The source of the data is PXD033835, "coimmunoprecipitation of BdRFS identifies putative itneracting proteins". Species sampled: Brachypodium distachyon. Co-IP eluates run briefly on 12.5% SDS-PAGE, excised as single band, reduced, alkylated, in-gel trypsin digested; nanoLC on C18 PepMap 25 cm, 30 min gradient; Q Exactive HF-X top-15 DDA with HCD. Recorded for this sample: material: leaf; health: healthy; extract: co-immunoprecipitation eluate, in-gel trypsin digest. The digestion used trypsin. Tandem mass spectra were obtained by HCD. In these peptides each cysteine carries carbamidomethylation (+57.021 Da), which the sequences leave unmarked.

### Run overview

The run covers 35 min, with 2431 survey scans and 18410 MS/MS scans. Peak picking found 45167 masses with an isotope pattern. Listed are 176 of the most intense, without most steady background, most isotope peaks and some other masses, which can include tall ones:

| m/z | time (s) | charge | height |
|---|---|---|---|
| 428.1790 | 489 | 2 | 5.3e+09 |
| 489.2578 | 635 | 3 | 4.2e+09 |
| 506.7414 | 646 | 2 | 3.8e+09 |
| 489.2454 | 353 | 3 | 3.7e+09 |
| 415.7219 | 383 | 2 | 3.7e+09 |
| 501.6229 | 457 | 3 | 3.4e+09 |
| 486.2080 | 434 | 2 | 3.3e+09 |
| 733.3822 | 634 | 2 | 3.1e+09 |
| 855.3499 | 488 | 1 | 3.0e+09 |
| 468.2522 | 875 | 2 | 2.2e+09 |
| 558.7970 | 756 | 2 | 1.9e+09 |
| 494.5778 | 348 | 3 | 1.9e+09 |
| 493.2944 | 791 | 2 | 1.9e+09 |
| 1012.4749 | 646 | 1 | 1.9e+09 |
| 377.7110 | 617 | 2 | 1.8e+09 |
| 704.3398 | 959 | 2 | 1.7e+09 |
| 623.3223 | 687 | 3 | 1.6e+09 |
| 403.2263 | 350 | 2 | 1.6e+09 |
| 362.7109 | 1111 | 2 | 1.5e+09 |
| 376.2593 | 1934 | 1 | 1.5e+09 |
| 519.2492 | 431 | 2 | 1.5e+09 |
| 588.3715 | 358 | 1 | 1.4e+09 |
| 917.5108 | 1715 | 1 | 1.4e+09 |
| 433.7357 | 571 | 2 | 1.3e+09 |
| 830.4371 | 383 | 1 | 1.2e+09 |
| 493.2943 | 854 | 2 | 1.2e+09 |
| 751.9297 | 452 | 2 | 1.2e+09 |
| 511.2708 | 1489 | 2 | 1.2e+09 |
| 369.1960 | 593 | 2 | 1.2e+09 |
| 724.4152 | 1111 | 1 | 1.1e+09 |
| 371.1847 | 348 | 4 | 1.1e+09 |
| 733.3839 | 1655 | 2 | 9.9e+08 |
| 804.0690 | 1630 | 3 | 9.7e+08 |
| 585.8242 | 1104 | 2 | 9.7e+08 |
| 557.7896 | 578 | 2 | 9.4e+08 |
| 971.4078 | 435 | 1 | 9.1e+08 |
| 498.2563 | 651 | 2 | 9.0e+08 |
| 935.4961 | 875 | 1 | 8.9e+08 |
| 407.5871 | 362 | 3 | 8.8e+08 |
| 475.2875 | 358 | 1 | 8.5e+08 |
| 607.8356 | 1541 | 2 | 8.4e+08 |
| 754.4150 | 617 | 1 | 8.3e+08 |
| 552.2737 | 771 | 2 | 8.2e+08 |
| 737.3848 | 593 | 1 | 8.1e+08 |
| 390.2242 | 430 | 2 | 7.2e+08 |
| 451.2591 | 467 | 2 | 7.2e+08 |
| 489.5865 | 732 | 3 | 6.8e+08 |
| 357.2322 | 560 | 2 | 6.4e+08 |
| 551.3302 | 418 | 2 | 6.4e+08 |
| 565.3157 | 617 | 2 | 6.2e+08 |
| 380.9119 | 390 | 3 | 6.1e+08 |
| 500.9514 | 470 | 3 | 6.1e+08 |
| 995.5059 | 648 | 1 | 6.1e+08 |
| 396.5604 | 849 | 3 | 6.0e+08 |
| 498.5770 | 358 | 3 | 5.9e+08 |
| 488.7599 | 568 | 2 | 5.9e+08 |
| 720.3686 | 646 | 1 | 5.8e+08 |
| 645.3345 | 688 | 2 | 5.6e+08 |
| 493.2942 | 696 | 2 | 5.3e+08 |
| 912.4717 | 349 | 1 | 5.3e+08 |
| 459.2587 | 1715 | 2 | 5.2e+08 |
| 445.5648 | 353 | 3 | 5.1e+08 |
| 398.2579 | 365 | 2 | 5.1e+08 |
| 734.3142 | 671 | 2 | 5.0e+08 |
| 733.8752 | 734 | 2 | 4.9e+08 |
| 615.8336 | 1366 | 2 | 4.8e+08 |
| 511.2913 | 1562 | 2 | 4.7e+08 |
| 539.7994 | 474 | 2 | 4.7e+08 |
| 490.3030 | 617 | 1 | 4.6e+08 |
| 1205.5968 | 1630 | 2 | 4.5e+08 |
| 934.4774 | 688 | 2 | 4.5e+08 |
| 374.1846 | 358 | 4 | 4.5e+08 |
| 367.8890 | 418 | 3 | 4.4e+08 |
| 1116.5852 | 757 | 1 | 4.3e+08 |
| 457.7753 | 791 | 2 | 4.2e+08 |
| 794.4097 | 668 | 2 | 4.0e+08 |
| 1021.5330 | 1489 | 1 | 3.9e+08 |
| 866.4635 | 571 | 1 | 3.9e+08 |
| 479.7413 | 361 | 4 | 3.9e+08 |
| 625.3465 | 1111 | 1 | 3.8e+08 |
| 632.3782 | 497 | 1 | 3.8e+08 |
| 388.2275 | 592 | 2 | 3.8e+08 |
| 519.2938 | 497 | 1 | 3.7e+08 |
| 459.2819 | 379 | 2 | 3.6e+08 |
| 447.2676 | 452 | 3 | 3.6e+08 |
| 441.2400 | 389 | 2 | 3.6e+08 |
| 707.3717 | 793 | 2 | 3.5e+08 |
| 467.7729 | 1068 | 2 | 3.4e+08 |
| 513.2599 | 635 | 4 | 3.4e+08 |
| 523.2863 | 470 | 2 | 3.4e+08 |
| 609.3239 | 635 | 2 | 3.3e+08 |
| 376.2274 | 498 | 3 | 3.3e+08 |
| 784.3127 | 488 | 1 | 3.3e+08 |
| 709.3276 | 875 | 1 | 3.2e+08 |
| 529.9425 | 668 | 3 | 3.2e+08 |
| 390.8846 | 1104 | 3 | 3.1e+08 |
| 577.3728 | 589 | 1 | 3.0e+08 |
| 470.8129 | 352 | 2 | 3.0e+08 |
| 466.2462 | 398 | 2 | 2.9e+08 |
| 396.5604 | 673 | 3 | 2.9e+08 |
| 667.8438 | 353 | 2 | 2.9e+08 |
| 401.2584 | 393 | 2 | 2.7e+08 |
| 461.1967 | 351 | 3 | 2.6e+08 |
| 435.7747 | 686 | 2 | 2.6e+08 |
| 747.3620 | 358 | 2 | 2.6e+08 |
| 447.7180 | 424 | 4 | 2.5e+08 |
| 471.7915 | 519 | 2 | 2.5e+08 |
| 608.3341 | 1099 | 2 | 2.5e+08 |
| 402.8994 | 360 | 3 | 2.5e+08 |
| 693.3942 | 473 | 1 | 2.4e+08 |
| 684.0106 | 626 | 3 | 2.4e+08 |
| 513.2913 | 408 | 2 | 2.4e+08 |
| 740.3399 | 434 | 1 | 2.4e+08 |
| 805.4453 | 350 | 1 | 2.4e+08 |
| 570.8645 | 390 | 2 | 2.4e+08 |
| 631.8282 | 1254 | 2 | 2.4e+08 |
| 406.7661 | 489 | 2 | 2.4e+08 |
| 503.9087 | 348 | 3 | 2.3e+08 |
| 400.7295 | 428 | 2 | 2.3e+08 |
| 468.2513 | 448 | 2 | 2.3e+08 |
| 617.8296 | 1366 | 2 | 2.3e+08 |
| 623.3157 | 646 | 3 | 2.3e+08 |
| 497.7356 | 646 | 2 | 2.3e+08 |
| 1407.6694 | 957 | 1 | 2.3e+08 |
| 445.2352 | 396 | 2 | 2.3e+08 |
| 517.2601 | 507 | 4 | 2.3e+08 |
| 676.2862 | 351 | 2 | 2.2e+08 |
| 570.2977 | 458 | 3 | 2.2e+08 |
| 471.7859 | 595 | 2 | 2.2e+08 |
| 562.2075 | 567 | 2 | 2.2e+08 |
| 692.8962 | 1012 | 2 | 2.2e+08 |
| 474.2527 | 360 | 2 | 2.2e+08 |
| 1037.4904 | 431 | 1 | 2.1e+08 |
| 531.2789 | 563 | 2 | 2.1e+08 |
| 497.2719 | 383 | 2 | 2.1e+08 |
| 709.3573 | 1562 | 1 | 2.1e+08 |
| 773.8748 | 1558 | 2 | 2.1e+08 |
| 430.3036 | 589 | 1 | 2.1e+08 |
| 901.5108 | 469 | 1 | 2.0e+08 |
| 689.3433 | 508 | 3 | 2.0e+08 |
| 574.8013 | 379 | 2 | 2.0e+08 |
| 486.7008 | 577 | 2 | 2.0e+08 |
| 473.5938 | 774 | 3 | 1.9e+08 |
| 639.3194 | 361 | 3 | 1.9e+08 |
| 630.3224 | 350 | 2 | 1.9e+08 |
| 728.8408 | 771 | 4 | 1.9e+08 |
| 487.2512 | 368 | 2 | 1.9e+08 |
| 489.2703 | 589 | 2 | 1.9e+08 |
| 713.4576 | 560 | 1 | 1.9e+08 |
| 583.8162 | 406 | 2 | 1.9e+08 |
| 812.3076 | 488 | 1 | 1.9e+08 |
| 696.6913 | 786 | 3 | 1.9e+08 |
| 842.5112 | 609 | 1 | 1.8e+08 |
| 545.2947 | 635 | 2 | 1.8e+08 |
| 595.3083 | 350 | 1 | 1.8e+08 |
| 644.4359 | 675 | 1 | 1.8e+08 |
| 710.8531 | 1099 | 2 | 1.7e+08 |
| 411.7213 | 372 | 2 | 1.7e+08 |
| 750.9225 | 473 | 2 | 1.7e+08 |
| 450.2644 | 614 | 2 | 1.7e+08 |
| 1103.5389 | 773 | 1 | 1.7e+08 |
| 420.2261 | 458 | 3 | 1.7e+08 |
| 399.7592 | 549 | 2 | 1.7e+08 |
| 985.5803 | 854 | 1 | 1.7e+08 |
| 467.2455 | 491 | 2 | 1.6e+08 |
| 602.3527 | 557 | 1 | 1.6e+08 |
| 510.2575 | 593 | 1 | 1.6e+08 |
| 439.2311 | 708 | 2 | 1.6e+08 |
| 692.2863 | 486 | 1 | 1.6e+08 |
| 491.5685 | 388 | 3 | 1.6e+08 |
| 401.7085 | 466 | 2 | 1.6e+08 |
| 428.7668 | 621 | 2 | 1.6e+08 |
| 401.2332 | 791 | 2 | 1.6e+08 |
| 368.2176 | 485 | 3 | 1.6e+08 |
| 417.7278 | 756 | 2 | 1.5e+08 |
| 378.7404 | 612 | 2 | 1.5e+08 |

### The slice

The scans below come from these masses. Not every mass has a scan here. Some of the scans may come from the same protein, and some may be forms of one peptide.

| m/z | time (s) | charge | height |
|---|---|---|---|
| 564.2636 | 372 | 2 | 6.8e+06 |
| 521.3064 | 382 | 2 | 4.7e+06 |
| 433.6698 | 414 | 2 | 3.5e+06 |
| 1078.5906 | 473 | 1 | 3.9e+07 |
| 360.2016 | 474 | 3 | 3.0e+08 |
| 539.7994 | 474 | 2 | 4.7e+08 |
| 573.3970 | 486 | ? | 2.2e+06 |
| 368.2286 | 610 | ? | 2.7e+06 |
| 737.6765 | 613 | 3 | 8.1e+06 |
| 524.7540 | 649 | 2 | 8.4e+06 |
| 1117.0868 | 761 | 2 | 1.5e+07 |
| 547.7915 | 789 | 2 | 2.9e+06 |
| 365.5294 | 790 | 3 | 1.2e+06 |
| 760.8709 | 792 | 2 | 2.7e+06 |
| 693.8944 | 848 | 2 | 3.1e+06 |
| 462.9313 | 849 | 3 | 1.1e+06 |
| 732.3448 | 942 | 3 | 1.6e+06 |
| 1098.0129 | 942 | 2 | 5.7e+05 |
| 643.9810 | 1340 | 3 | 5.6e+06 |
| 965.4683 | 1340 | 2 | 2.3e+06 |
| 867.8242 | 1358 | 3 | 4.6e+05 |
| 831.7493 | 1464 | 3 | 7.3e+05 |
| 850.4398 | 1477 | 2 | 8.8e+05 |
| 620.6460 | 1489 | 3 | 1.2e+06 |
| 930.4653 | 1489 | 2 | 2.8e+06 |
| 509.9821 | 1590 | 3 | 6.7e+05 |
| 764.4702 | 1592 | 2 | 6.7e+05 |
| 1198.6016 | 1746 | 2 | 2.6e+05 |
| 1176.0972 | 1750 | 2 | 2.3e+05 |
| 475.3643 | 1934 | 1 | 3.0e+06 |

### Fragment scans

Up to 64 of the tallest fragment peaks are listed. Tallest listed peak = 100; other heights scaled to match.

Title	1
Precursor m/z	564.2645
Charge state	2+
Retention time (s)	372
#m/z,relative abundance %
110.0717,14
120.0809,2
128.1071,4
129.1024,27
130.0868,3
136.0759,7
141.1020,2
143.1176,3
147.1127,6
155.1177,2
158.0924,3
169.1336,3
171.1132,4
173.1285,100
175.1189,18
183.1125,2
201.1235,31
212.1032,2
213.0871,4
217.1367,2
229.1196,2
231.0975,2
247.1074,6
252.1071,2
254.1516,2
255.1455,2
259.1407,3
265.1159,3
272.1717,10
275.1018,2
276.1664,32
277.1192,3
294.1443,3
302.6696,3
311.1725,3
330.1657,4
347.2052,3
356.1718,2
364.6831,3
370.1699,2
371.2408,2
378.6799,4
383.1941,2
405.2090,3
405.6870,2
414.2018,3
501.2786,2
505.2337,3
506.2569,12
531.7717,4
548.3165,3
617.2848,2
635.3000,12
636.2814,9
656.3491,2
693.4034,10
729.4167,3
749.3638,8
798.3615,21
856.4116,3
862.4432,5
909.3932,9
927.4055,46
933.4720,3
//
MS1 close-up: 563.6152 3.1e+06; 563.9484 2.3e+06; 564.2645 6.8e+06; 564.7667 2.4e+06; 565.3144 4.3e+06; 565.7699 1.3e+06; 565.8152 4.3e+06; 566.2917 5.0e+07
Candidate: TVEYETETR
Estimated probability: 99%
Source protein: Elongation factor Tu (LOC100830133, I1IB68)
Fragment matches:
ion	m/z
y1	175.1189
y2	276.1664
y3	405.2090
y4	506.2569
y5	635.3000
y6	798.3615
y7	927.4055
b2	201.1235
b3	330.1657
y1-NH3	158.0924
y2-NH3	259.1407
y5-H2O	617.2848
y7-H2O	909.3932
b2-H2O	183.1125
a2	173.1285
internal ET-H2O	213.0871
internal VE	229.1196
internal ET	231.0975
imm. Y	136.0759

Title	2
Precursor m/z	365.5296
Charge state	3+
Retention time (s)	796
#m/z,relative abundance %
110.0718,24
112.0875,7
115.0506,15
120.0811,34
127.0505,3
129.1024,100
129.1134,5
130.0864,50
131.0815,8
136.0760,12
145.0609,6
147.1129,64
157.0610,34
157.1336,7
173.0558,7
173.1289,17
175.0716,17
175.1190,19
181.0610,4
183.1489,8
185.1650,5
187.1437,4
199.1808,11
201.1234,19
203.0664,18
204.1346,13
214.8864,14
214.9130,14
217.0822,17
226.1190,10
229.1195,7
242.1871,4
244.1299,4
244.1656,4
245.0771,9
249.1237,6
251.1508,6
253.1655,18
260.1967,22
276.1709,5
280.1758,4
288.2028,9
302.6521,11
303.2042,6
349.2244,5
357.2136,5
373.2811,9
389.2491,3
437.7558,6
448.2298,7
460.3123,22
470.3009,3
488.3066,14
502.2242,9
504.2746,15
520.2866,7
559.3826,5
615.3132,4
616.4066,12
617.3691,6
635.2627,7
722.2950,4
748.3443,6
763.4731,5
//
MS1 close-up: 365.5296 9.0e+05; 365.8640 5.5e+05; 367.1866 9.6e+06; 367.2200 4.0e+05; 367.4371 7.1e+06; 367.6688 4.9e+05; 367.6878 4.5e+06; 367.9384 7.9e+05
Candidate: SDEFKDIIK
Estimated probability: 99%
Source protein: fumarate hydratase (LOC100821540, I1H5P4)
Fragment matches:
ion	m/z
y1	147.1129
y2	260.1967
y3	373.2811
y3^2+	187.1437
y4	488.3066
y5	616.4066
y6	763.4731
y8^2+	504.2746
b2	203.0664
b6	722.2950
y1-H2O	129.1024
y1-NH3	130.0864
y2-H2O	242.1871
y4-H2O	470.3009
y7-H2O^2+	437.7558
a2	175.0716
internal KDI	357.2136
imm. F	120.0811

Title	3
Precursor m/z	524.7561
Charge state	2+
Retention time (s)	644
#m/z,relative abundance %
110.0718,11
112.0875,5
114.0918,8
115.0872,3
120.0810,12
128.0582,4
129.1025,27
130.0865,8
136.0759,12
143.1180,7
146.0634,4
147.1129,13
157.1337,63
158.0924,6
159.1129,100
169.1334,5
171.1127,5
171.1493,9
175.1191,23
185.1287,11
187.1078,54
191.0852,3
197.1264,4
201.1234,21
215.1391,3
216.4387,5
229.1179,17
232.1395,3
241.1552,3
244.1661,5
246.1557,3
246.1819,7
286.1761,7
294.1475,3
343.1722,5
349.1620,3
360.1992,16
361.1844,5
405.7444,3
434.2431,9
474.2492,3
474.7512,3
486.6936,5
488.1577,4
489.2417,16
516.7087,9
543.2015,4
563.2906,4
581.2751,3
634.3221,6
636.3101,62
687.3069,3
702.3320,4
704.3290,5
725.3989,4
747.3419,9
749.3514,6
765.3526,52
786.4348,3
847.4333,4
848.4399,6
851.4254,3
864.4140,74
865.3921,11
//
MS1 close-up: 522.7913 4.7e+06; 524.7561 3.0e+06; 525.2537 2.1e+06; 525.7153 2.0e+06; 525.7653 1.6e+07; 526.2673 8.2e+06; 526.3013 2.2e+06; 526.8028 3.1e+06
Candidate: AIDDAEGMVK
Estimated probability: 99%
Source protein: Dihydrolipoyl dehydrogenase (LOC100830109, I1HLI3)
Fragment matches:
ion	m/z
y1	147.1129
y2	246.1819
y4	434.2431
y5	563.2906
y6	634.3221
y7	749.3514
b2	185.1287
y1-H2O	129.1025
y1-NH3	130.0865
y3-NH3	360.1992
a2	157.1337

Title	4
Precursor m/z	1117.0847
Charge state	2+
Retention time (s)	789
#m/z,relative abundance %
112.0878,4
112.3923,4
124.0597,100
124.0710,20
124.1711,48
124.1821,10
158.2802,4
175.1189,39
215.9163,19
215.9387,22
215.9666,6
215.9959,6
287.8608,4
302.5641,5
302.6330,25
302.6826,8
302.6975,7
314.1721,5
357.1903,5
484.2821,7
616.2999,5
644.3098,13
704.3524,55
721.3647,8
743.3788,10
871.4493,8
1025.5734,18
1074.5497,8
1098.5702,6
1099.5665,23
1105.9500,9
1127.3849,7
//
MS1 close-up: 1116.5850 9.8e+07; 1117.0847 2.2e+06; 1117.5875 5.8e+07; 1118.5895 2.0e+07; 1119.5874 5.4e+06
Candidate: unidentified

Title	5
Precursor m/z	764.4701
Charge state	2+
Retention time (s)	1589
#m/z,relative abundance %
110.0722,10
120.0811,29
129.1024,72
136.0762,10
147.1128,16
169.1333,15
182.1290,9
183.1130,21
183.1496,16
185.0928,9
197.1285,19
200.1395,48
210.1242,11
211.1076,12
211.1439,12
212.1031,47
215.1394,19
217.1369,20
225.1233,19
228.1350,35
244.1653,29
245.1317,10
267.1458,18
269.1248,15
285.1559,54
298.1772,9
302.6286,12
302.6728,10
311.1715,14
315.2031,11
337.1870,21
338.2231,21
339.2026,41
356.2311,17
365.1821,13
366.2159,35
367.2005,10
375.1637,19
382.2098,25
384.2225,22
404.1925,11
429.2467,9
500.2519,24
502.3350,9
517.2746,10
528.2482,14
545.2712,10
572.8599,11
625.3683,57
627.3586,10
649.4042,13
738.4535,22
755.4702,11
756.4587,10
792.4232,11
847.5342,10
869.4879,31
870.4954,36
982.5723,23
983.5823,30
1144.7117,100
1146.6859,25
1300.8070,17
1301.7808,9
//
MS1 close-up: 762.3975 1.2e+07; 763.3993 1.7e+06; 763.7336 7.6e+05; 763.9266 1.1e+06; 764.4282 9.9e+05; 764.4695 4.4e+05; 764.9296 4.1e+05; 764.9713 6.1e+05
Candidate: QVGVPSIVVFLNKK
Estimated probability: 99%
Source protein: Elongation factor Tu (LOC100830133, I1IB68)
Fragment matches:
ion	m/z
y1	147.1128
y4	502.3350
y5	649.4042
y7	847.5342
y10	1144.7117
y10^2+	572.8599
y12	1300.8070
b2	228.1350
b3	285.1559
b4	384.2225
y1-H2O	129.1024
b2-H2O	210.1242
b2-NH3	211.1076
b3-H2O	267.1458
b4-H2O	366.2159
b4-NH3	367.2005
a2	200.1395
a4	356.2311
precursor-H2O^2+	755.4702
internal PSI	298.1772
imm. F	120.0811
Likely co-fragmented peptide: LGPNYLMLPVNAPK, 2+, precursor 763.93. Ions: y2 244.1653, y3 315.2031, b4 382.2098, y4 429.2467, b5 545.2712, y6 625.3683, y7 738.4535, y8 869.4879, y9 982.5723

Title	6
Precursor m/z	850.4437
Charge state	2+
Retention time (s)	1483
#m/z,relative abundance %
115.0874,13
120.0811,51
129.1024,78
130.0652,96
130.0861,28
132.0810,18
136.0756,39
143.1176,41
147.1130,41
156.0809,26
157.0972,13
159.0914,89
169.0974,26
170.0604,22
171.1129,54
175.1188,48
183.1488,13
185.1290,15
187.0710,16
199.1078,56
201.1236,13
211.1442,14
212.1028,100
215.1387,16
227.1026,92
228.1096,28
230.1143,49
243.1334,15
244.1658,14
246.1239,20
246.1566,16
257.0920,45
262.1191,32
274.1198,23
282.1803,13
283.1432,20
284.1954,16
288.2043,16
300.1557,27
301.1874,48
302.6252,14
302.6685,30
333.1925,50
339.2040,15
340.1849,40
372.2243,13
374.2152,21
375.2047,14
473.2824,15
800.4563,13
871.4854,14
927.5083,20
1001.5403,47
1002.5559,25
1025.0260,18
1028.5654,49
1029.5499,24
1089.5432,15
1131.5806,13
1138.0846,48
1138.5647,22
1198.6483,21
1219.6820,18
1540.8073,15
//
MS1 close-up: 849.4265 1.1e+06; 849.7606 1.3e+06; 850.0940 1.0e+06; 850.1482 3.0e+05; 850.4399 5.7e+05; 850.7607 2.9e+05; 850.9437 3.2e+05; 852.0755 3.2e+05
Candidate: IGEDSGLTEEILAAGPK
Estimated probability: 99%
Source protein: phosphoenolpyruvate carboxykinase (ATP) (LOC100830661, I1H7B8)
Fragment matches:
ion	m/z
y1	147.1130
y2	244.1658
y3	301.1874
y4	372.2243
y9	927.5083
y10	1028.5654
b2	171.1129
b3	300.1557
y1-H2O	129.1024
y1-NH3	130.0861
a2	143.1176

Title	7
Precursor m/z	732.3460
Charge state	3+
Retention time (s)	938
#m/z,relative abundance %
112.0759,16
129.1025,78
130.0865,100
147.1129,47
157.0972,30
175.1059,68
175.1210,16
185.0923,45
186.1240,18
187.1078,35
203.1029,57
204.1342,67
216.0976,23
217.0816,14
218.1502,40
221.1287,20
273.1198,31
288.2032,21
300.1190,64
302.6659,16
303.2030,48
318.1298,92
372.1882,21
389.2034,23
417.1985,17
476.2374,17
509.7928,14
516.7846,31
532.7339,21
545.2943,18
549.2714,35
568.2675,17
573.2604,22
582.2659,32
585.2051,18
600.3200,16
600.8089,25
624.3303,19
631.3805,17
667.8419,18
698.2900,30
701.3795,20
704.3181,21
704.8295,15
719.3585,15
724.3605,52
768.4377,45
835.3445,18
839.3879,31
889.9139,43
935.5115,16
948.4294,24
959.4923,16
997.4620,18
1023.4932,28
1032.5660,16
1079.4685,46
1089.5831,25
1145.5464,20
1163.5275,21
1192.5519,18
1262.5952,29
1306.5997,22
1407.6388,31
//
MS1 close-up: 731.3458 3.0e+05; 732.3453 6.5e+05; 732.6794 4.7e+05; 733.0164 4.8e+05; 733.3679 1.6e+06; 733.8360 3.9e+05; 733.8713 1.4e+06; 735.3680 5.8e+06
Candidate: TTDVTGNVTNIMNDKDEEAK
Estimated probability: 99%
Source protein: Elongation factor Tu (LOC100830133, I1IB68)
Fragment matches:
ion	m/z
y1	147.1129
y2	218.1502
y4	476.2374
y6	719.3585
y8	948.4294
y9	1079.4685
y10	1192.5519
y11	1306.5997
y12	1407.6388
y15^2+	839.3879
y16^2+	889.9139
b2	203.1029
b3	318.1298
b4	417.1985
y1-H2O	129.1025
y1-NH3	130.0865
b2-H2O	185.0923
b3-H2O	300.1190
a2	175.1059
a4	389.2034
internal TN	216.0976
internal TD	217.0816
internal TGN	273.1198
internal VTGN	372.1882

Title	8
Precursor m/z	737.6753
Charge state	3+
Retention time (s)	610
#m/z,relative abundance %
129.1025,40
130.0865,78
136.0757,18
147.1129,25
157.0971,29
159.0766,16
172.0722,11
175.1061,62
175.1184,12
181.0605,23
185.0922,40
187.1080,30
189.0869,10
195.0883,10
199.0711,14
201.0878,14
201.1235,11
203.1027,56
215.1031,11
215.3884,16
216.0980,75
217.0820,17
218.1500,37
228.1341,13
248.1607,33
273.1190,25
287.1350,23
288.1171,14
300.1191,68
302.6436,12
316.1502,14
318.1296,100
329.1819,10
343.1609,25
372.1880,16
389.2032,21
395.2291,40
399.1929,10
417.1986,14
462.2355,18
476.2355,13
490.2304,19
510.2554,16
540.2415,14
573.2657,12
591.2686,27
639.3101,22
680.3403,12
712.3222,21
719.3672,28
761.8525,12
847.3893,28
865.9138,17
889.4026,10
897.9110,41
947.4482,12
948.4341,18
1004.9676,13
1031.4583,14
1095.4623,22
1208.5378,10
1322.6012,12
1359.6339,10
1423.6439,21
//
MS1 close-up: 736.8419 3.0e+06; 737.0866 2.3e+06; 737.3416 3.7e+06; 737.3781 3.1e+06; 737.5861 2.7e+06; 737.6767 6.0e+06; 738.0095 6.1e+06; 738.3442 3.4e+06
Against scan 7, the neutral mass is about 15.99 Da heavier. Recurring here: scan 7's b2, b3, b4, y1, y2, y4 and y8. Shifted by that mass, divided by the ion's charge: scan 7's y9 to 1095.4623, y10 to 1208.5378, y11 to 1322.6012, y12 to 1423.6439, y15^2+ to 847.3893.
Candidate: TTDVTGNVTNIM[+15.9949]NDKDEEAK
Estimated probability: 99%
Source protein: Elongation factor Tu (LOC100830133, I1IB68)
Fragment matches:
ion	m/z
y1	147.1129
y2	218.1500
y4	476.2355
y5	591.2686
y8	948.4341
y9	1095.4623
y10	1208.5378
y11	1322.6012
y12	1423.6439
y12^2+	712.3222
y13^2+	761.8525
y15^2+	847.3893
y16^2+	897.9110
y17^2+	947.4482
y18^2+	1004.9676
b2	203.1027
b3	318.1296
b4	417.1986
y1-H2O	129.1025
y1-NH3	130.0865
y2-NH3	201.1235
y3-H2O	329.1819
y9-CH4SO	1031.4583
y16-CH4SO^2+	865.9138
y16-NH3^2+	889.4026
b2-H2O	185.0922
b3-H2O	300.1191
b13-H2O	1359.6339
a2	175.1061
a4	389.2032
internal TG	159.0766
internal GN	172.0722
internal DV-CO	187.1080
internal TD-CO	189.0869
internal TD-H2O	199.0711
internal EA	201.0878
internal DV	215.1031
internal TN	216.0980
internal TD	217.0820
internal NI	228.1341
internal TGN	273.1190
internal TDV	316.1502
internal VTGN	372.1880

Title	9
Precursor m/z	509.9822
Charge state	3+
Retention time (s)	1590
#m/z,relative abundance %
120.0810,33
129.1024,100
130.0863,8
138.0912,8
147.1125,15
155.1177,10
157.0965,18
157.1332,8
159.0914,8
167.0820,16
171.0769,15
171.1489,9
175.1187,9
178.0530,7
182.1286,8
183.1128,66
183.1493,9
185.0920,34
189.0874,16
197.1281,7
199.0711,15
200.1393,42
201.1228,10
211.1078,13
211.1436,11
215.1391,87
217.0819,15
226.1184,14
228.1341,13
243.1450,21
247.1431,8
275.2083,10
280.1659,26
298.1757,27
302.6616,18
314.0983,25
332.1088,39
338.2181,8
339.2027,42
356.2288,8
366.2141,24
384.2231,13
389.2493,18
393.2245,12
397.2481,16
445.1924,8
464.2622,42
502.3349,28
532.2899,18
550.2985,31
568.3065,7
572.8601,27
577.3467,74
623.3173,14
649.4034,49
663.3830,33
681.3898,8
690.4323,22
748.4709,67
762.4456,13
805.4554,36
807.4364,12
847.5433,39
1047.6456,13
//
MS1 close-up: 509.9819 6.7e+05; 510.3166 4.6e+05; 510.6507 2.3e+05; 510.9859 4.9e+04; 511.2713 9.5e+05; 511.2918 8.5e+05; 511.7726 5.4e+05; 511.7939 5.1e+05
Same neutral mass as scan 5, at another charge and at about the same time. The peaks in common include that scan's b2, b4, y1, y4, y5, y7 and y10^2+.
Candidate: QVGVPSIVVFLNKK
Estimated probability: 99%
Source protein: Elongation factor Tu (LOC100830133, I1IB68)
Fragment matches:
ion	m/z
y1	147.1125
y2	275.2083
y3	389.2493
y4	502.3349
y5	649.4034
y6	748.4709
y7	847.5433
y9	1047.6456
y10^2+	572.8601
b2	228.1341
b4	384.2231
b6	568.3065
b7	681.3898
y1-H2O	129.1024
y1-NH3	130.0863
b2-NH3	211.1078
b4-H2O	366.2141
b6-H2O	550.2985
b7-H2O	663.3830
b8-H2O	762.4456
a2	200.1393
a4	356.2288
internal PSI-H2O	280.1659
internal PSI	298.1757
imm. F	120.0810

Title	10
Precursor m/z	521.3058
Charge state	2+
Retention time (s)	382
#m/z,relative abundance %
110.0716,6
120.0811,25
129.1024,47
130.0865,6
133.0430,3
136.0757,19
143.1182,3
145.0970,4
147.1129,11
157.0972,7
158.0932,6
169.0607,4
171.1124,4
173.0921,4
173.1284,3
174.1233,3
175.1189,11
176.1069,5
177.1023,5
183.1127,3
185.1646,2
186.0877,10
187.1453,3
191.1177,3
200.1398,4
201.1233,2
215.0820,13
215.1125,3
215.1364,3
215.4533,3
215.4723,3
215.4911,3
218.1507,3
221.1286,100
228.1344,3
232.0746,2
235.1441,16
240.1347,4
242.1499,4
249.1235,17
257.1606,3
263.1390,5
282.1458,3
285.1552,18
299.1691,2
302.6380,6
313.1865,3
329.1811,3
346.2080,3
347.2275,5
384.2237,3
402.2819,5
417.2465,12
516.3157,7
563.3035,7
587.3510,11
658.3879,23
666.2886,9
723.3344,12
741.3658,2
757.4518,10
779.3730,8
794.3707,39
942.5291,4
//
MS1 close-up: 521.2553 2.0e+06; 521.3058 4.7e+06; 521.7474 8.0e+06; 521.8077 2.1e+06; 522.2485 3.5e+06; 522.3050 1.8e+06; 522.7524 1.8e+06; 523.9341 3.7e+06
Candidate: VGQVAAVAQAK
Estimated probability: 99%
Source protein: Phenylalanine ammonia-lyase (LOC100839236, I1IBR5)
Fragment matches:
ion	m/z
y1	147.1129
y2	218.1507
y3	346.2080
y4	417.2465
y5	516.3157
y6	587.3510
y7	658.3879
y8	757.4518
y10	942.5291
b2	157.0972
b3	285.1552
b4	384.2237
y1-NH3	130.0865
y2-H2O	200.1398
y2-NH3	201.1233
y3-NH3	329.1811
a2	129.1024
a3	257.1606
internal VAA	242.1499
internal QVA	299.1691
internal AAVA	313.1865

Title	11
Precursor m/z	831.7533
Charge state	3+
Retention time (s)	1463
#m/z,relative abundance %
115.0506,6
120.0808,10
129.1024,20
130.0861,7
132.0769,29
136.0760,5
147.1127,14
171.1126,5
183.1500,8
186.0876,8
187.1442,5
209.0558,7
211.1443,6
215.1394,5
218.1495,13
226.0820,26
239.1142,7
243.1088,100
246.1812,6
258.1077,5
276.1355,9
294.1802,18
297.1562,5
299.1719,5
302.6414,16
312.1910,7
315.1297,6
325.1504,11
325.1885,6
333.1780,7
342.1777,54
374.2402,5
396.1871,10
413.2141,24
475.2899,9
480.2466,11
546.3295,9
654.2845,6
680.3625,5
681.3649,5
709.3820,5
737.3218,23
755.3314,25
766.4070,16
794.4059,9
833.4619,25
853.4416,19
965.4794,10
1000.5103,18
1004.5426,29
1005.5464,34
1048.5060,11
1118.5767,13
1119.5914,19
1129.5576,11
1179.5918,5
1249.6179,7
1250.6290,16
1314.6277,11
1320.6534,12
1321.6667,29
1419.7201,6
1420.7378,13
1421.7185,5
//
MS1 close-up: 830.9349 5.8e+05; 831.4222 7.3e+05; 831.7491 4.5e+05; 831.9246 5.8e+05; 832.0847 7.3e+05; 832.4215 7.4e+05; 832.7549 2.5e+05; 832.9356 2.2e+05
Candidate: THTQDATPLTLGQEFSGYATQVK
Estimated probability: 99%
Source protein: fumarate hydratase (LOC100821540, I1H5P4)
Fragment matches:
ion	m/z
y1	147.1127
y2	246.1812
y3	374.2402
y4	475.2899
y5	546.3295
y6	709.3820
y7	766.4070
y8	853.4416
y9	1000.5103
y10	1129.5576
y12	1314.6277
b2	239.1142
b6	654.2845
b7	755.3314
b9	965.4794
b11	1179.5918
y1-H2O	129.1024
y1-NH3	130.0861
b7-H2O	737.3218
b10-H2O	1048.5060
internal TPL-H2O	294.1802
internal LGQ	299.1719
internal TPL	312.1910
internal QDA	315.1297
imm. F	120.0808
imm. Y	136.0760

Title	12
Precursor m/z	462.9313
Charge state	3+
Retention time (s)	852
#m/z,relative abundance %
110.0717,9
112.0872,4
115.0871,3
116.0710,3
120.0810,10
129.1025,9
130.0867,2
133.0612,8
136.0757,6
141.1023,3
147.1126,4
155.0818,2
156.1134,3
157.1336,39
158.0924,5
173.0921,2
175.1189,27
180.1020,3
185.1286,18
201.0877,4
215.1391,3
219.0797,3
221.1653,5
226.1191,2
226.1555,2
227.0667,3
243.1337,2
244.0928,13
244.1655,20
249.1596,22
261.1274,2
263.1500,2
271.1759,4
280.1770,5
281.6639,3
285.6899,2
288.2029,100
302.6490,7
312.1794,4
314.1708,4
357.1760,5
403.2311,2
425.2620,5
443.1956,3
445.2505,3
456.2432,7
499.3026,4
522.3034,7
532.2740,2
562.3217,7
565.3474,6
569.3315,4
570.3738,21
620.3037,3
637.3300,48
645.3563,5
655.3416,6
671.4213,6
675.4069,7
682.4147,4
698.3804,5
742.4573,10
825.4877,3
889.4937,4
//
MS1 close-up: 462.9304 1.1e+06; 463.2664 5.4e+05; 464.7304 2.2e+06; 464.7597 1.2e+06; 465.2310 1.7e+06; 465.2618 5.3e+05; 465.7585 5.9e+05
Candidate: ALEALM[+15.9949]ATPGIKR
Estimated probability: 98%
Source protein: Elongation factor Tu (LOC100830133, I1IB68)
Fragment matches:
ion	m/z
y1	175.1189
y5	570.3738
y5^2+	285.6899
y6	671.4213
y7	742.4573
y8	889.4937
y8^2+	445.2505
b2	185.1286
b3	314.1708
y1-NH3	158.0924
a2	157.1336
imm. R-NH3	112.0872

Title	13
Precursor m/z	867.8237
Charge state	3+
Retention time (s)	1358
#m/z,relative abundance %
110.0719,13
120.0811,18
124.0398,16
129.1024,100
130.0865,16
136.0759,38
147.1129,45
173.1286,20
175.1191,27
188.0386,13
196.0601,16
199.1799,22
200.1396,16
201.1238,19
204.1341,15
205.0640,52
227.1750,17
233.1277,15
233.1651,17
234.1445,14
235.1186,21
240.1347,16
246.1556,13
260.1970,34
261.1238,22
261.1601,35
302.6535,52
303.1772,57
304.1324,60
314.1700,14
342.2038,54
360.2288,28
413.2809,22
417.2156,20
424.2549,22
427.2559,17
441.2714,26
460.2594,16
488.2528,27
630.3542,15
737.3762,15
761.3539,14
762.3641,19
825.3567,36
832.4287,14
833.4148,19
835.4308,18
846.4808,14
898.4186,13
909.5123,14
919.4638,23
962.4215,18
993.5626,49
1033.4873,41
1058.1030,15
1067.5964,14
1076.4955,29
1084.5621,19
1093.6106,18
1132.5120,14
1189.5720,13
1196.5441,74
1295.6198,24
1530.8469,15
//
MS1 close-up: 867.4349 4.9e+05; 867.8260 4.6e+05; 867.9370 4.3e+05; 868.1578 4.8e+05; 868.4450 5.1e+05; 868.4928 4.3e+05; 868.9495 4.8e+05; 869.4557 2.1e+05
Candidate: GM[+15.9949]VLAKPGSITPHTKFEAVVYVLK
Estimated probability: 90%
Source protein: Elongation factor Tu (LOC100830133, I1IB68)
Fragment matches:
ion	m/z
y1	147.1129
y2	260.1970
y18^2+	993.5626
b2	205.0640
b3	304.1324
b4	417.2156
b5	488.2528
y1-H2O	129.1024
y1-NH3	130.0865
b3-CH4SO	240.1347
b5-CH4SO	424.2549
a5	460.2594
imm. H	110.0719
imm. F	120.0811
imm. Y	136.0759

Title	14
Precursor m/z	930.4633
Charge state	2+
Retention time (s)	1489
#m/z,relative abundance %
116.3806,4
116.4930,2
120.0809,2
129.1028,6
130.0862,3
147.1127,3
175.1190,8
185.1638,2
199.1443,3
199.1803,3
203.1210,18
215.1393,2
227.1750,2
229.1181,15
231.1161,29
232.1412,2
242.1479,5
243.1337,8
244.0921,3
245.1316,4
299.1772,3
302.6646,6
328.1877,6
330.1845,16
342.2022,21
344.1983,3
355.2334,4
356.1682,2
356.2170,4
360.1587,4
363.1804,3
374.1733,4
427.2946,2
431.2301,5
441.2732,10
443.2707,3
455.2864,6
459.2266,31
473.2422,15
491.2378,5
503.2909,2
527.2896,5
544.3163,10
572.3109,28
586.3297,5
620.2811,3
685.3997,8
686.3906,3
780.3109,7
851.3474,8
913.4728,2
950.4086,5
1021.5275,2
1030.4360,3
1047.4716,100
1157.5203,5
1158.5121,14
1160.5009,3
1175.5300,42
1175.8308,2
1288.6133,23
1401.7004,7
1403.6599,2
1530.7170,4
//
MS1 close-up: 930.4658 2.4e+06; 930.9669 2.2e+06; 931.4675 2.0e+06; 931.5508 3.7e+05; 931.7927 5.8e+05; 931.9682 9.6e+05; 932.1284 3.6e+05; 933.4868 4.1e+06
Candidate: MVVELIQPVACEQGMR
Estimated probability: 99%
Source protein: Elongation factor Tu (LOC100830133, I1IB68)
Fragment matches:
ion	m/z
y1	175.1190
y3	363.1804
y4	491.2378
y5	620.2811
y6	780.3109
y7	851.3474
y8	950.4086
y9	1047.4716
y10	1175.5300
y11	1288.6133
y12	1401.7004
b2	231.1161
b3	330.1845
b4	459.2266
b5	572.3109
b6	685.3997
y9-NH3	1030.4360
y10-H2O	1157.5203
y10-NH3	1158.5121
a2	203.1210
a4	431.2301
a5	544.3163
internal VV	199.1443
internal LI-CO	199.1803
internal EL-CO	215.1393
internal LI	227.1750
internal VE	229.1181
internal IQ	242.1479
internal EL	243.1337
internal VVE	328.1877
internal VEL	342.2022
internal LIQ	355.2334
internal ELI	356.2170
internal VVEL	441.2732
internal VELI	455.2864

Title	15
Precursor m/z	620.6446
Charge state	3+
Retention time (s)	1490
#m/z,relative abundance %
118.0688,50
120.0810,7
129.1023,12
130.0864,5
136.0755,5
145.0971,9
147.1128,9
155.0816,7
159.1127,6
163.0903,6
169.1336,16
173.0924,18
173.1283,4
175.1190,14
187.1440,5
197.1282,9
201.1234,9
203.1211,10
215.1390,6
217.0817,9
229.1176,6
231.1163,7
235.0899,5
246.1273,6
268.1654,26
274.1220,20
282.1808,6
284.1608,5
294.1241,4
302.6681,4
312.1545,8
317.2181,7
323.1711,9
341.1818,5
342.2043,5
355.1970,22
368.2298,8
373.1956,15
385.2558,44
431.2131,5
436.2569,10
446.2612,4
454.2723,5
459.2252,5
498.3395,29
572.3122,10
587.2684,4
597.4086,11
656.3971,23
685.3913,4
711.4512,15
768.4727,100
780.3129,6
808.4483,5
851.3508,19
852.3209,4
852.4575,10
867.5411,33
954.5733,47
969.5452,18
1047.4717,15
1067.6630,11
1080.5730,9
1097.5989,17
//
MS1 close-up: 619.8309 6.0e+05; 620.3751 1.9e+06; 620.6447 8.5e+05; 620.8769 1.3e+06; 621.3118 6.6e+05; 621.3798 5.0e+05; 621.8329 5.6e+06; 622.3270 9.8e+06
Same neutral mass as scan 14, in a different charge state and at about the same time. Shared peaks include scan 14's b2, b4, b5, b6, y1, y6, y7 and y9.
Candidate: MVVELIQPVACEQGMR
Estimated probability: 90%
Source protein: Elongation factor Tu (LOC100830133, I1IB68)
Fragment matches:
ion	m/z
y1	175.1190
y6	780.3129
y7	851.3508
y9	1047.4717
b2	231.1163
b4	459.2252
b5	572.3122
b6	685.3913
a2	203.1211
Likely co-fragmented peptide: ATLSVGNVLPLR, 2+, precursor 620.38. Ions: b2 173.0924, y3 385.2558, y4 498.3395, y5 597.4086, y6 711.4512, y7 768.4727, y8 867.5411, y9 954.5733, y10 1067.6630

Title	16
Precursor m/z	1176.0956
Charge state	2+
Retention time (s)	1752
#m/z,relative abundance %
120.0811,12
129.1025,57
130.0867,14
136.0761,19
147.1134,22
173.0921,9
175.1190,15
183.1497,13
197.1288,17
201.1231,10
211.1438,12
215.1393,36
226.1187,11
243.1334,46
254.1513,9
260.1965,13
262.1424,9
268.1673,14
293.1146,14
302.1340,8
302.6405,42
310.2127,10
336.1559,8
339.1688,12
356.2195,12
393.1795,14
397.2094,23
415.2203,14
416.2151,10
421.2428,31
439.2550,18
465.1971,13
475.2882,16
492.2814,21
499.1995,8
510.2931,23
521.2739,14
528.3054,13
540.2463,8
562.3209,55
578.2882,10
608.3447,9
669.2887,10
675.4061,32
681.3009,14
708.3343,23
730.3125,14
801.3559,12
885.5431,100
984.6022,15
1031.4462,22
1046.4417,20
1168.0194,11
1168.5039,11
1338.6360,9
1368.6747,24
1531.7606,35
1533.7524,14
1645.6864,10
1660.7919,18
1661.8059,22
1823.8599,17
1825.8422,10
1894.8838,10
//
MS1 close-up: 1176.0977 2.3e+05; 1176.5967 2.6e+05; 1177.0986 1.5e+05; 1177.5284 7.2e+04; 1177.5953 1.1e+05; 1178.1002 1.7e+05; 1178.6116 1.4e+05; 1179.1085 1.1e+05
Candidate: ELLTAYEYN[-17.0265]GDDVPIISGSALK
Estimated probability: 70%
Source protein: Elongation factor Tu (LOC100830133, I1IB68), if the peptide is right
Fragment matches:
ion	m/z
y1	147.1134
y2	260.1965
y5	475.2882
y6	562.3209
y7	675.4061
y9	885.5431
y10	984.6022
y14	1368.6747
y15	1531.7606
y16	1660.7919
y17	1823.8599
y18	1894.8838
b2	243.1334
b3	356.2195
b5	528.3054
y1-H2O	129.1025
y1-NH3	130.0867
b4-H2O	439.2550
b5-H2O	510.2931
a2	215.1393
internal TA	173.0921
internal PI-CO	183.1497
internal VP	197.1288
internal IS	201.1231
internal PI	211.1438
internal YE	293.1146
internal VPI	310.2127
internal TAY	336.1559
internal TAYE	465.1971
imm. Y	136.0761
y16 iso1	1661.8059

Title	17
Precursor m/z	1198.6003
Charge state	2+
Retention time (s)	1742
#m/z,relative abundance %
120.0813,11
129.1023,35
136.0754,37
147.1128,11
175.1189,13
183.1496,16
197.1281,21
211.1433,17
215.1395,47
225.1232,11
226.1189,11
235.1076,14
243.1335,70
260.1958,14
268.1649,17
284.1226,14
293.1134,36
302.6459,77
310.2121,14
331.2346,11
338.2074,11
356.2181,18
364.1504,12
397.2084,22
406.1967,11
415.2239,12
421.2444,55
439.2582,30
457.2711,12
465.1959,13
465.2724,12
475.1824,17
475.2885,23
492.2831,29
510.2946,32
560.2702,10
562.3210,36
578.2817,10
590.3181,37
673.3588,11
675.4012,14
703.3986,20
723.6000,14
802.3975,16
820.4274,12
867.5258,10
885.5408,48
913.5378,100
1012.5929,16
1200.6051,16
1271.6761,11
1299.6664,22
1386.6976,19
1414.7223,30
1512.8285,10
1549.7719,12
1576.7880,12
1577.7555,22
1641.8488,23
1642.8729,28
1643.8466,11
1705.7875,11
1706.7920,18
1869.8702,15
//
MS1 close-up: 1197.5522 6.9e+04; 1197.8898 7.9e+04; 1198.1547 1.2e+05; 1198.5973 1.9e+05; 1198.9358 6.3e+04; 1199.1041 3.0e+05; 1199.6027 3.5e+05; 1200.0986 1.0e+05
Candidate: ELLTAYEYNGDDVPIIS[+27.9949]GSALK
Estimated probability: 85%
Source protein: Elongation factor Tu (LOC100830133, I1IB68)
Fragment matches:
ion	m/z
y1	147.1128
y2	260.1958
y3	331.2346
y5	475.2885
y6	590.3181
y7	703.3986
y9	913.5378
y10	1012.5929
y13	1299.6664
y15	1576.7880
b2	243.1335
b3	356.2181
b4	457.2711
y1-H2O	129.1023
b2-H2O	225.1232
b3-H2O	338.2074
b4-H2O	439.2582
b5-H2O	510.2946
b6-H2O	673.3588
b7-H2O	802.3975
a2	215.1395
internal VPI	310.2121
internal AYE	364.1504
internal TAYE	465.1959
imm. Y	136.0754

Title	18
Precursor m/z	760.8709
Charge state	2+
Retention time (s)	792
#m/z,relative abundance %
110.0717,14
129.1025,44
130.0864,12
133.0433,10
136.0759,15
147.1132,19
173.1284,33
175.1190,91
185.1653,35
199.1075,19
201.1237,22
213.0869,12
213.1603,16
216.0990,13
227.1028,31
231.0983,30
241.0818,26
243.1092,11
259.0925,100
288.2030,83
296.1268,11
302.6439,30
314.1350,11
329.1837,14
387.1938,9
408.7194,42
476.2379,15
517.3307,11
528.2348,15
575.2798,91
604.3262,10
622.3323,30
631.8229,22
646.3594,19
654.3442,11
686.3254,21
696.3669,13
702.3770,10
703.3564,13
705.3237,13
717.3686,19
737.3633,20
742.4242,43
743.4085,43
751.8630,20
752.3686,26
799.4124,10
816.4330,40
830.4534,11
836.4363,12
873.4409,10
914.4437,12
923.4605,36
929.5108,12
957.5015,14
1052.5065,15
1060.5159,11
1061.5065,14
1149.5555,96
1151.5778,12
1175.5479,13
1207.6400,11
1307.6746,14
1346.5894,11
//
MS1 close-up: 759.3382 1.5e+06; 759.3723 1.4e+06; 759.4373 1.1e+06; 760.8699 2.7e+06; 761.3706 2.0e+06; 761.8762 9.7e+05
Candidate: SLQNFDIGGERER
Estimated probability: 90%
Source protein: fumarate hydratase (LOC100821540, I1H5P4)
Fragment matches:
ion	m/z
y1	175.1190
y6	703.3564
y7	816.4330
y7^2+	408.7194
y12^2+	717.3686
b2	201.1237
b3	329.1837
b6	705.3237
b10	1061.5065
y6-NH3	686.3254
y7-NH3	799.4124
y9-H2O	1060.5159
y10-NH3	1175.5479
b9-H2O	914.4437
a2	173.1284
precursor-H2O^2+	751.8630
precursor-NH3^2+	752.3686

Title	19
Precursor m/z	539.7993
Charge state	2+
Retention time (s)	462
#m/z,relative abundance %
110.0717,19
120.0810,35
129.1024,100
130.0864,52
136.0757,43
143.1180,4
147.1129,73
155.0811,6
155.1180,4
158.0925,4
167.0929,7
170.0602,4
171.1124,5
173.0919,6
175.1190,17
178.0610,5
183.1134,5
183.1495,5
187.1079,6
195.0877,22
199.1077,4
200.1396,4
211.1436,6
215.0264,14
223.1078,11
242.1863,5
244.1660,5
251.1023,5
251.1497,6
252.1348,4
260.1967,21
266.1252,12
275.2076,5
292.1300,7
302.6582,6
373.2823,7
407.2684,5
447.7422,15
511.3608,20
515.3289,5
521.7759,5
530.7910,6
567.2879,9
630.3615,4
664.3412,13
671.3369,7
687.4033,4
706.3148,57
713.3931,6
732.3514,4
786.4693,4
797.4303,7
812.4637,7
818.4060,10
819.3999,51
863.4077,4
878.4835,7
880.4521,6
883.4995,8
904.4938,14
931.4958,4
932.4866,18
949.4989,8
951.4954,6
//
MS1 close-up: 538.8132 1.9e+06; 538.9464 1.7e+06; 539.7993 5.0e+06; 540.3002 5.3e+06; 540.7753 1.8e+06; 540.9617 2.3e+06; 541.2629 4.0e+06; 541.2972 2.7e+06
Candidate: KANDEIFIK with an M+1 precursor
Estimated probability: 90%
Source protein: Hyaluronan/mRNA-binding protein domain-containing protein (LOC100831128, I1HR25)
Fragment matches:
ion	m/z
y1	147.1129
y2	260.1967
y3	407.2684
y8	949.4989
b2	200.1396
b6	671.3369
b7	818.4060
b8	931.4958
y1-H2O	129.1024
y1-NH3	130.0864
y2-H2O	242.1863
b2-NH3	183.1134
precursor-NH3^2+	530.7910
imm. F	120.0810

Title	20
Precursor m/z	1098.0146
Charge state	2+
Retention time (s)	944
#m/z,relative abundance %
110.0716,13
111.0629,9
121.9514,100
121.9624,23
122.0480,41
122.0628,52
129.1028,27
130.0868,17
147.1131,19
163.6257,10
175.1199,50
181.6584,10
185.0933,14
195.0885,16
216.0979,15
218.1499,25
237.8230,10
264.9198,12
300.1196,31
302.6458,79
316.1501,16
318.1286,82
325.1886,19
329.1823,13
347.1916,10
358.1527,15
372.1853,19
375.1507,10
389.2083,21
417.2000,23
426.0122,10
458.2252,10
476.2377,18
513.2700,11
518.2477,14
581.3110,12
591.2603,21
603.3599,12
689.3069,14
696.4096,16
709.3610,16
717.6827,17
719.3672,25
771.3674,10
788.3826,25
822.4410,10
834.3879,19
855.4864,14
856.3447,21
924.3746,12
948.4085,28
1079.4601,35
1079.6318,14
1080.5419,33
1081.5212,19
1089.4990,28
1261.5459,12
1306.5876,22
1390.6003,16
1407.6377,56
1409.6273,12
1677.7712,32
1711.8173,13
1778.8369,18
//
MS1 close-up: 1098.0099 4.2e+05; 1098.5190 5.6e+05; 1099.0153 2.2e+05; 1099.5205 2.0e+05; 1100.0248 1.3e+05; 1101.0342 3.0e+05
Same neutral mass as scan 7, at another charge and at about the same time. Recurring here: scan 7's y1, y2, y4, y6, y8, y9, y11 and y12.
Candidate: TTDVTGNVTNIMNDKDEEAK
Estimated probability: 99%
Source protein: Elongation factor Tu (LOC100830133, I1IB68)
Fragment matches:
ion	m/z
y1	147.1131
y2	218.1499
y3	347.1916
y4	476.2377
y5	591.2603
y6	719.3672
y7	834.3879
y8	948.4085
y9	1079.4601
y11	1306.5876
y12	1407.6377
y15	1677.7712
y16	1778.8369
b3	318.1286
b4	417.2000
b5	518.2477
b7	689.3069
b8	788.3826
y1-H2O	129.1028
y1-NH3	130.0868
y3-H2O	329.1823
y4-H2O	458.2252
y12-NH3	1390.6003
b2-H2O	185.0933
b3-H2O	300.1196
precursor-NH3^2+	1089.4990
internal TN	216.0979
internal TDV	316.1501
internal VTGN	372.1853

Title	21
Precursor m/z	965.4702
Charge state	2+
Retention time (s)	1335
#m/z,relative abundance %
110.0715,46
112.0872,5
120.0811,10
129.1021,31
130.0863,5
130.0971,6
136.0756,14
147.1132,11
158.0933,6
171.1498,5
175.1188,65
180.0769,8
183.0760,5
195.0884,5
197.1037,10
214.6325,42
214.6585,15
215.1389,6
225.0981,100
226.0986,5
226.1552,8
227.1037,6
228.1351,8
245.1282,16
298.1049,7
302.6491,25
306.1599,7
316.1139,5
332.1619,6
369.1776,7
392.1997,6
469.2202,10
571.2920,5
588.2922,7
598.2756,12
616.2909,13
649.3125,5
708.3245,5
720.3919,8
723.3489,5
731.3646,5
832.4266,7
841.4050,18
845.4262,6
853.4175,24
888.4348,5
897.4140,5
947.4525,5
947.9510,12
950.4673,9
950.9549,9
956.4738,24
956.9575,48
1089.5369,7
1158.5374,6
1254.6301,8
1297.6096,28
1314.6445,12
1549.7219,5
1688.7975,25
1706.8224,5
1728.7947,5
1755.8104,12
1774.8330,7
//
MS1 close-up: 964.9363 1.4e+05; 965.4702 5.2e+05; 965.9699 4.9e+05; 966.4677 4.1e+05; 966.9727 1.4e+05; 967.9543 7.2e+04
Candidate: HSPFFPGYRPQFYMR
Estimated probability: 99%
Source protein: Elongation factor Tu (LOC100830133, I1IB68)
Fragment matches:
ion	m/z
y1	175.1188
y2	306.1599
y6	841.4050
y13^2+	853.4175
b2	225.0981
b4	469.2202
b5	616.2909
b9	1089.5369
b11	1314.6445
b12^2+	731.3646
b14	1755.8104
y1-NH3	158.0933
y13-NH3	1688.7975
y14-H2O	1774.8330
y14-NH3^2+	888.4348
b5-H2O	598.2756
b11-NH3	1297.6096
b11-NH3^2+	649.3125
a2	197.1037
a5	588.2922
precursor-H2O^2+	956.4738
precursor-NH3^2+	956.9575
internal PF	245.1282
internal SPF	332.1619
internal PFF	392.1997
imm. H	110.0715
imm. R-NH3	112.0872
imm. F	120.0811
imm. Y	136.0756
b2 iso1	226.0986

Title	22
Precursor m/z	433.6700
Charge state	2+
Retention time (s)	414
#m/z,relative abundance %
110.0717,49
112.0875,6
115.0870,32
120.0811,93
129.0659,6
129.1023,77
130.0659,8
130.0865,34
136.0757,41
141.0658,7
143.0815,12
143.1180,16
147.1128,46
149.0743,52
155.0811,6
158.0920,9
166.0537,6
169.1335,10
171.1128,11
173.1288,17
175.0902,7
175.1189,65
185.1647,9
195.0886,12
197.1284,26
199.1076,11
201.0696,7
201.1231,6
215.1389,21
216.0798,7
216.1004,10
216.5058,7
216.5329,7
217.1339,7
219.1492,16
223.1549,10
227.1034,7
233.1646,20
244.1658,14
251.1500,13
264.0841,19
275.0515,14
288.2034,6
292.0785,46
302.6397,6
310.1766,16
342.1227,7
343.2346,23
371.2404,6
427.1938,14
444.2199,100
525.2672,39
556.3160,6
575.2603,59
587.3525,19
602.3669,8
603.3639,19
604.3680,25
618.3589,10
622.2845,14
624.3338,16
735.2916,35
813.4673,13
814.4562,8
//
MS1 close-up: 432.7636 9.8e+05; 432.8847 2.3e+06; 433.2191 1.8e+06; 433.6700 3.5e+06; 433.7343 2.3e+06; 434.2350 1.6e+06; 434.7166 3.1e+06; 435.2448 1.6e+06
Candidate: MCMPGDR
Estimated probability: 98%
Source protein: Elongation factor Tu (LOC100830133, I1IB68)
Fragment matches:
ion	m/z
y1	175.1189
y4	444.2199
y5	575.2603
y6	735.2916
b2	292.0785
y1-NH3	158.0920
y4-NH3	427.1938
a2	264.0841
imm. R-NH3	112.0875

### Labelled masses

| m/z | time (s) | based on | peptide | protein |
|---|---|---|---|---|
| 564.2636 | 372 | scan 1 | TVEYETETR | Elongation factor Tu (I1IB68) |
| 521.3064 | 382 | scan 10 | VGQVAAVAQAK | Phenylalanine ammonia-lyase (I1IBR5) |
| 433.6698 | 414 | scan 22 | MCMPGDR | Elongation factor Tu (I1IB68) |
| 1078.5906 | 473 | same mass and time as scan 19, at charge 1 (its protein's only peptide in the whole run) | KANDEIFIK with an M+1 precursor | Hyaluronan/mRNA-binding protein domain-containing protein (I1HR25) (rests on one peptide) |
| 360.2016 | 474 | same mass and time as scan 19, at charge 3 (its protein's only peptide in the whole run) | KANDEIFIK with an M+1 precursor | Hyaluronan/mRNA-binding protein domain-containing protein (I1HR25) (rests on one peptide) |
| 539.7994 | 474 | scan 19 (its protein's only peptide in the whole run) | KANDEIFIK with an M+1 precursor | Hyaluronan/mRNA-binding protein domain-containing protein (I1HR25) (rests on one peptide) |
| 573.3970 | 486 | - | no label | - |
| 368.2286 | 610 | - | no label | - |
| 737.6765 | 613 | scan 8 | TTDVTGNVTNIM[+15.9949]NDKDEEAK | Elongation factor Tu (I1IB68) |
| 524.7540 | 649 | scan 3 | AIDDAEGMVK | Dihydrolipoyl dehydrogenase (I1HLI3) |
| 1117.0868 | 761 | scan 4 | no label | - |
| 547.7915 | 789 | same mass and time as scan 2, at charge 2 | SDEFKDIIK | fumarate hydratase (I1H5P4) |
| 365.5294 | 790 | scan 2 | SDEFKDIIK | fumarate hydratase (I1H5P4) |
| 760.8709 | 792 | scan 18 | SLQNFDIGGERER | fumarate hydratase (I1H5P4) |
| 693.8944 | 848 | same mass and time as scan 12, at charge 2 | ALEALM[+15.9949]ATPGIKR | Elongation factor Tu (I1IB68) |
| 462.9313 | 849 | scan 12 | ALEALM[+15.9949]ATPGIKR | Elongation factor Tu (I1IB68) |
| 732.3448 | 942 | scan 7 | TTDVTGNVTNIMNDKDEEAK | Elongation factor Tu (I1IB68) |
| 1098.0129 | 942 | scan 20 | TTDVTGNVTNIMNDKDEEAK | Elongation factor Tu (I1IB68) |
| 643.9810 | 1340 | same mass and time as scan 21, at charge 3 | HSPFFPGYRPQFYMR | Elongation factor Tu (I1IB68) |
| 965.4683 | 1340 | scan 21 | HSPFFPGYRPQFYMR | Elongation factor Tu (I1IB68) |
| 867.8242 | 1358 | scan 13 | GM[+15.9949]VLAKPGSITPHTKFEAVVYVLK | Elongation factor Tu (I1IB68) |
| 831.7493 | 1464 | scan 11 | THTQDATPLTLGQEFSGYATQVK | fumarate hydratase (I1H5P4) |
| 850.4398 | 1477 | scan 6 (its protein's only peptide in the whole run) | IGEDSGLTEEILAAGPK | phosphoenolpyruvate carboxykinase (ATP) (I1H7B8) (rests on one peptide) |
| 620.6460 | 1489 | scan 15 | MVVELIQPVACEQGMR | Elongation factor Tu (I1IB68) |
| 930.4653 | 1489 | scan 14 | MVVELIQPVACEQGMR | Elongation factor Tu (I1IB68) |
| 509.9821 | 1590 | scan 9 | QVGVPSIVVFLNKK | Elongation factor Tu (I1IB68) |
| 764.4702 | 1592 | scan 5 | QVGVPSIVVFLNKK | Elongation factor Tu (I1IB68) |
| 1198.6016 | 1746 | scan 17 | ELLTAYEYNGDDVPIIS[+27.9949]GSALK | Elongation factor Tu (I1IB68) |
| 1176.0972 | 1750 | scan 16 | ELLTAYEYN[-17.0265]GDDVPIISGSALK (uncertain) | Elongation factor Tu (I1IB68), if the peptide is right |
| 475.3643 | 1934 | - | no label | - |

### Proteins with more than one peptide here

- Scans 1, 5, 7, 8, 9, 12, 13, 14, 15, 17, 20, 21 and 22: 9 peptides of Elongation factor Tu (LOC100830133, I1IB68). These scans cover residues 129-137, 187-200, 218-252, 362-385, 392-433 and 436-451 of its 471 residues. Scan 16 may belong here too.
- Scans 2, 11 and 18: 3 peptides of fumarate hydratase (LOC100821540, I1H5P4). These scans cover residues 59-71, 205-213 and 217-239 of its 494 residues.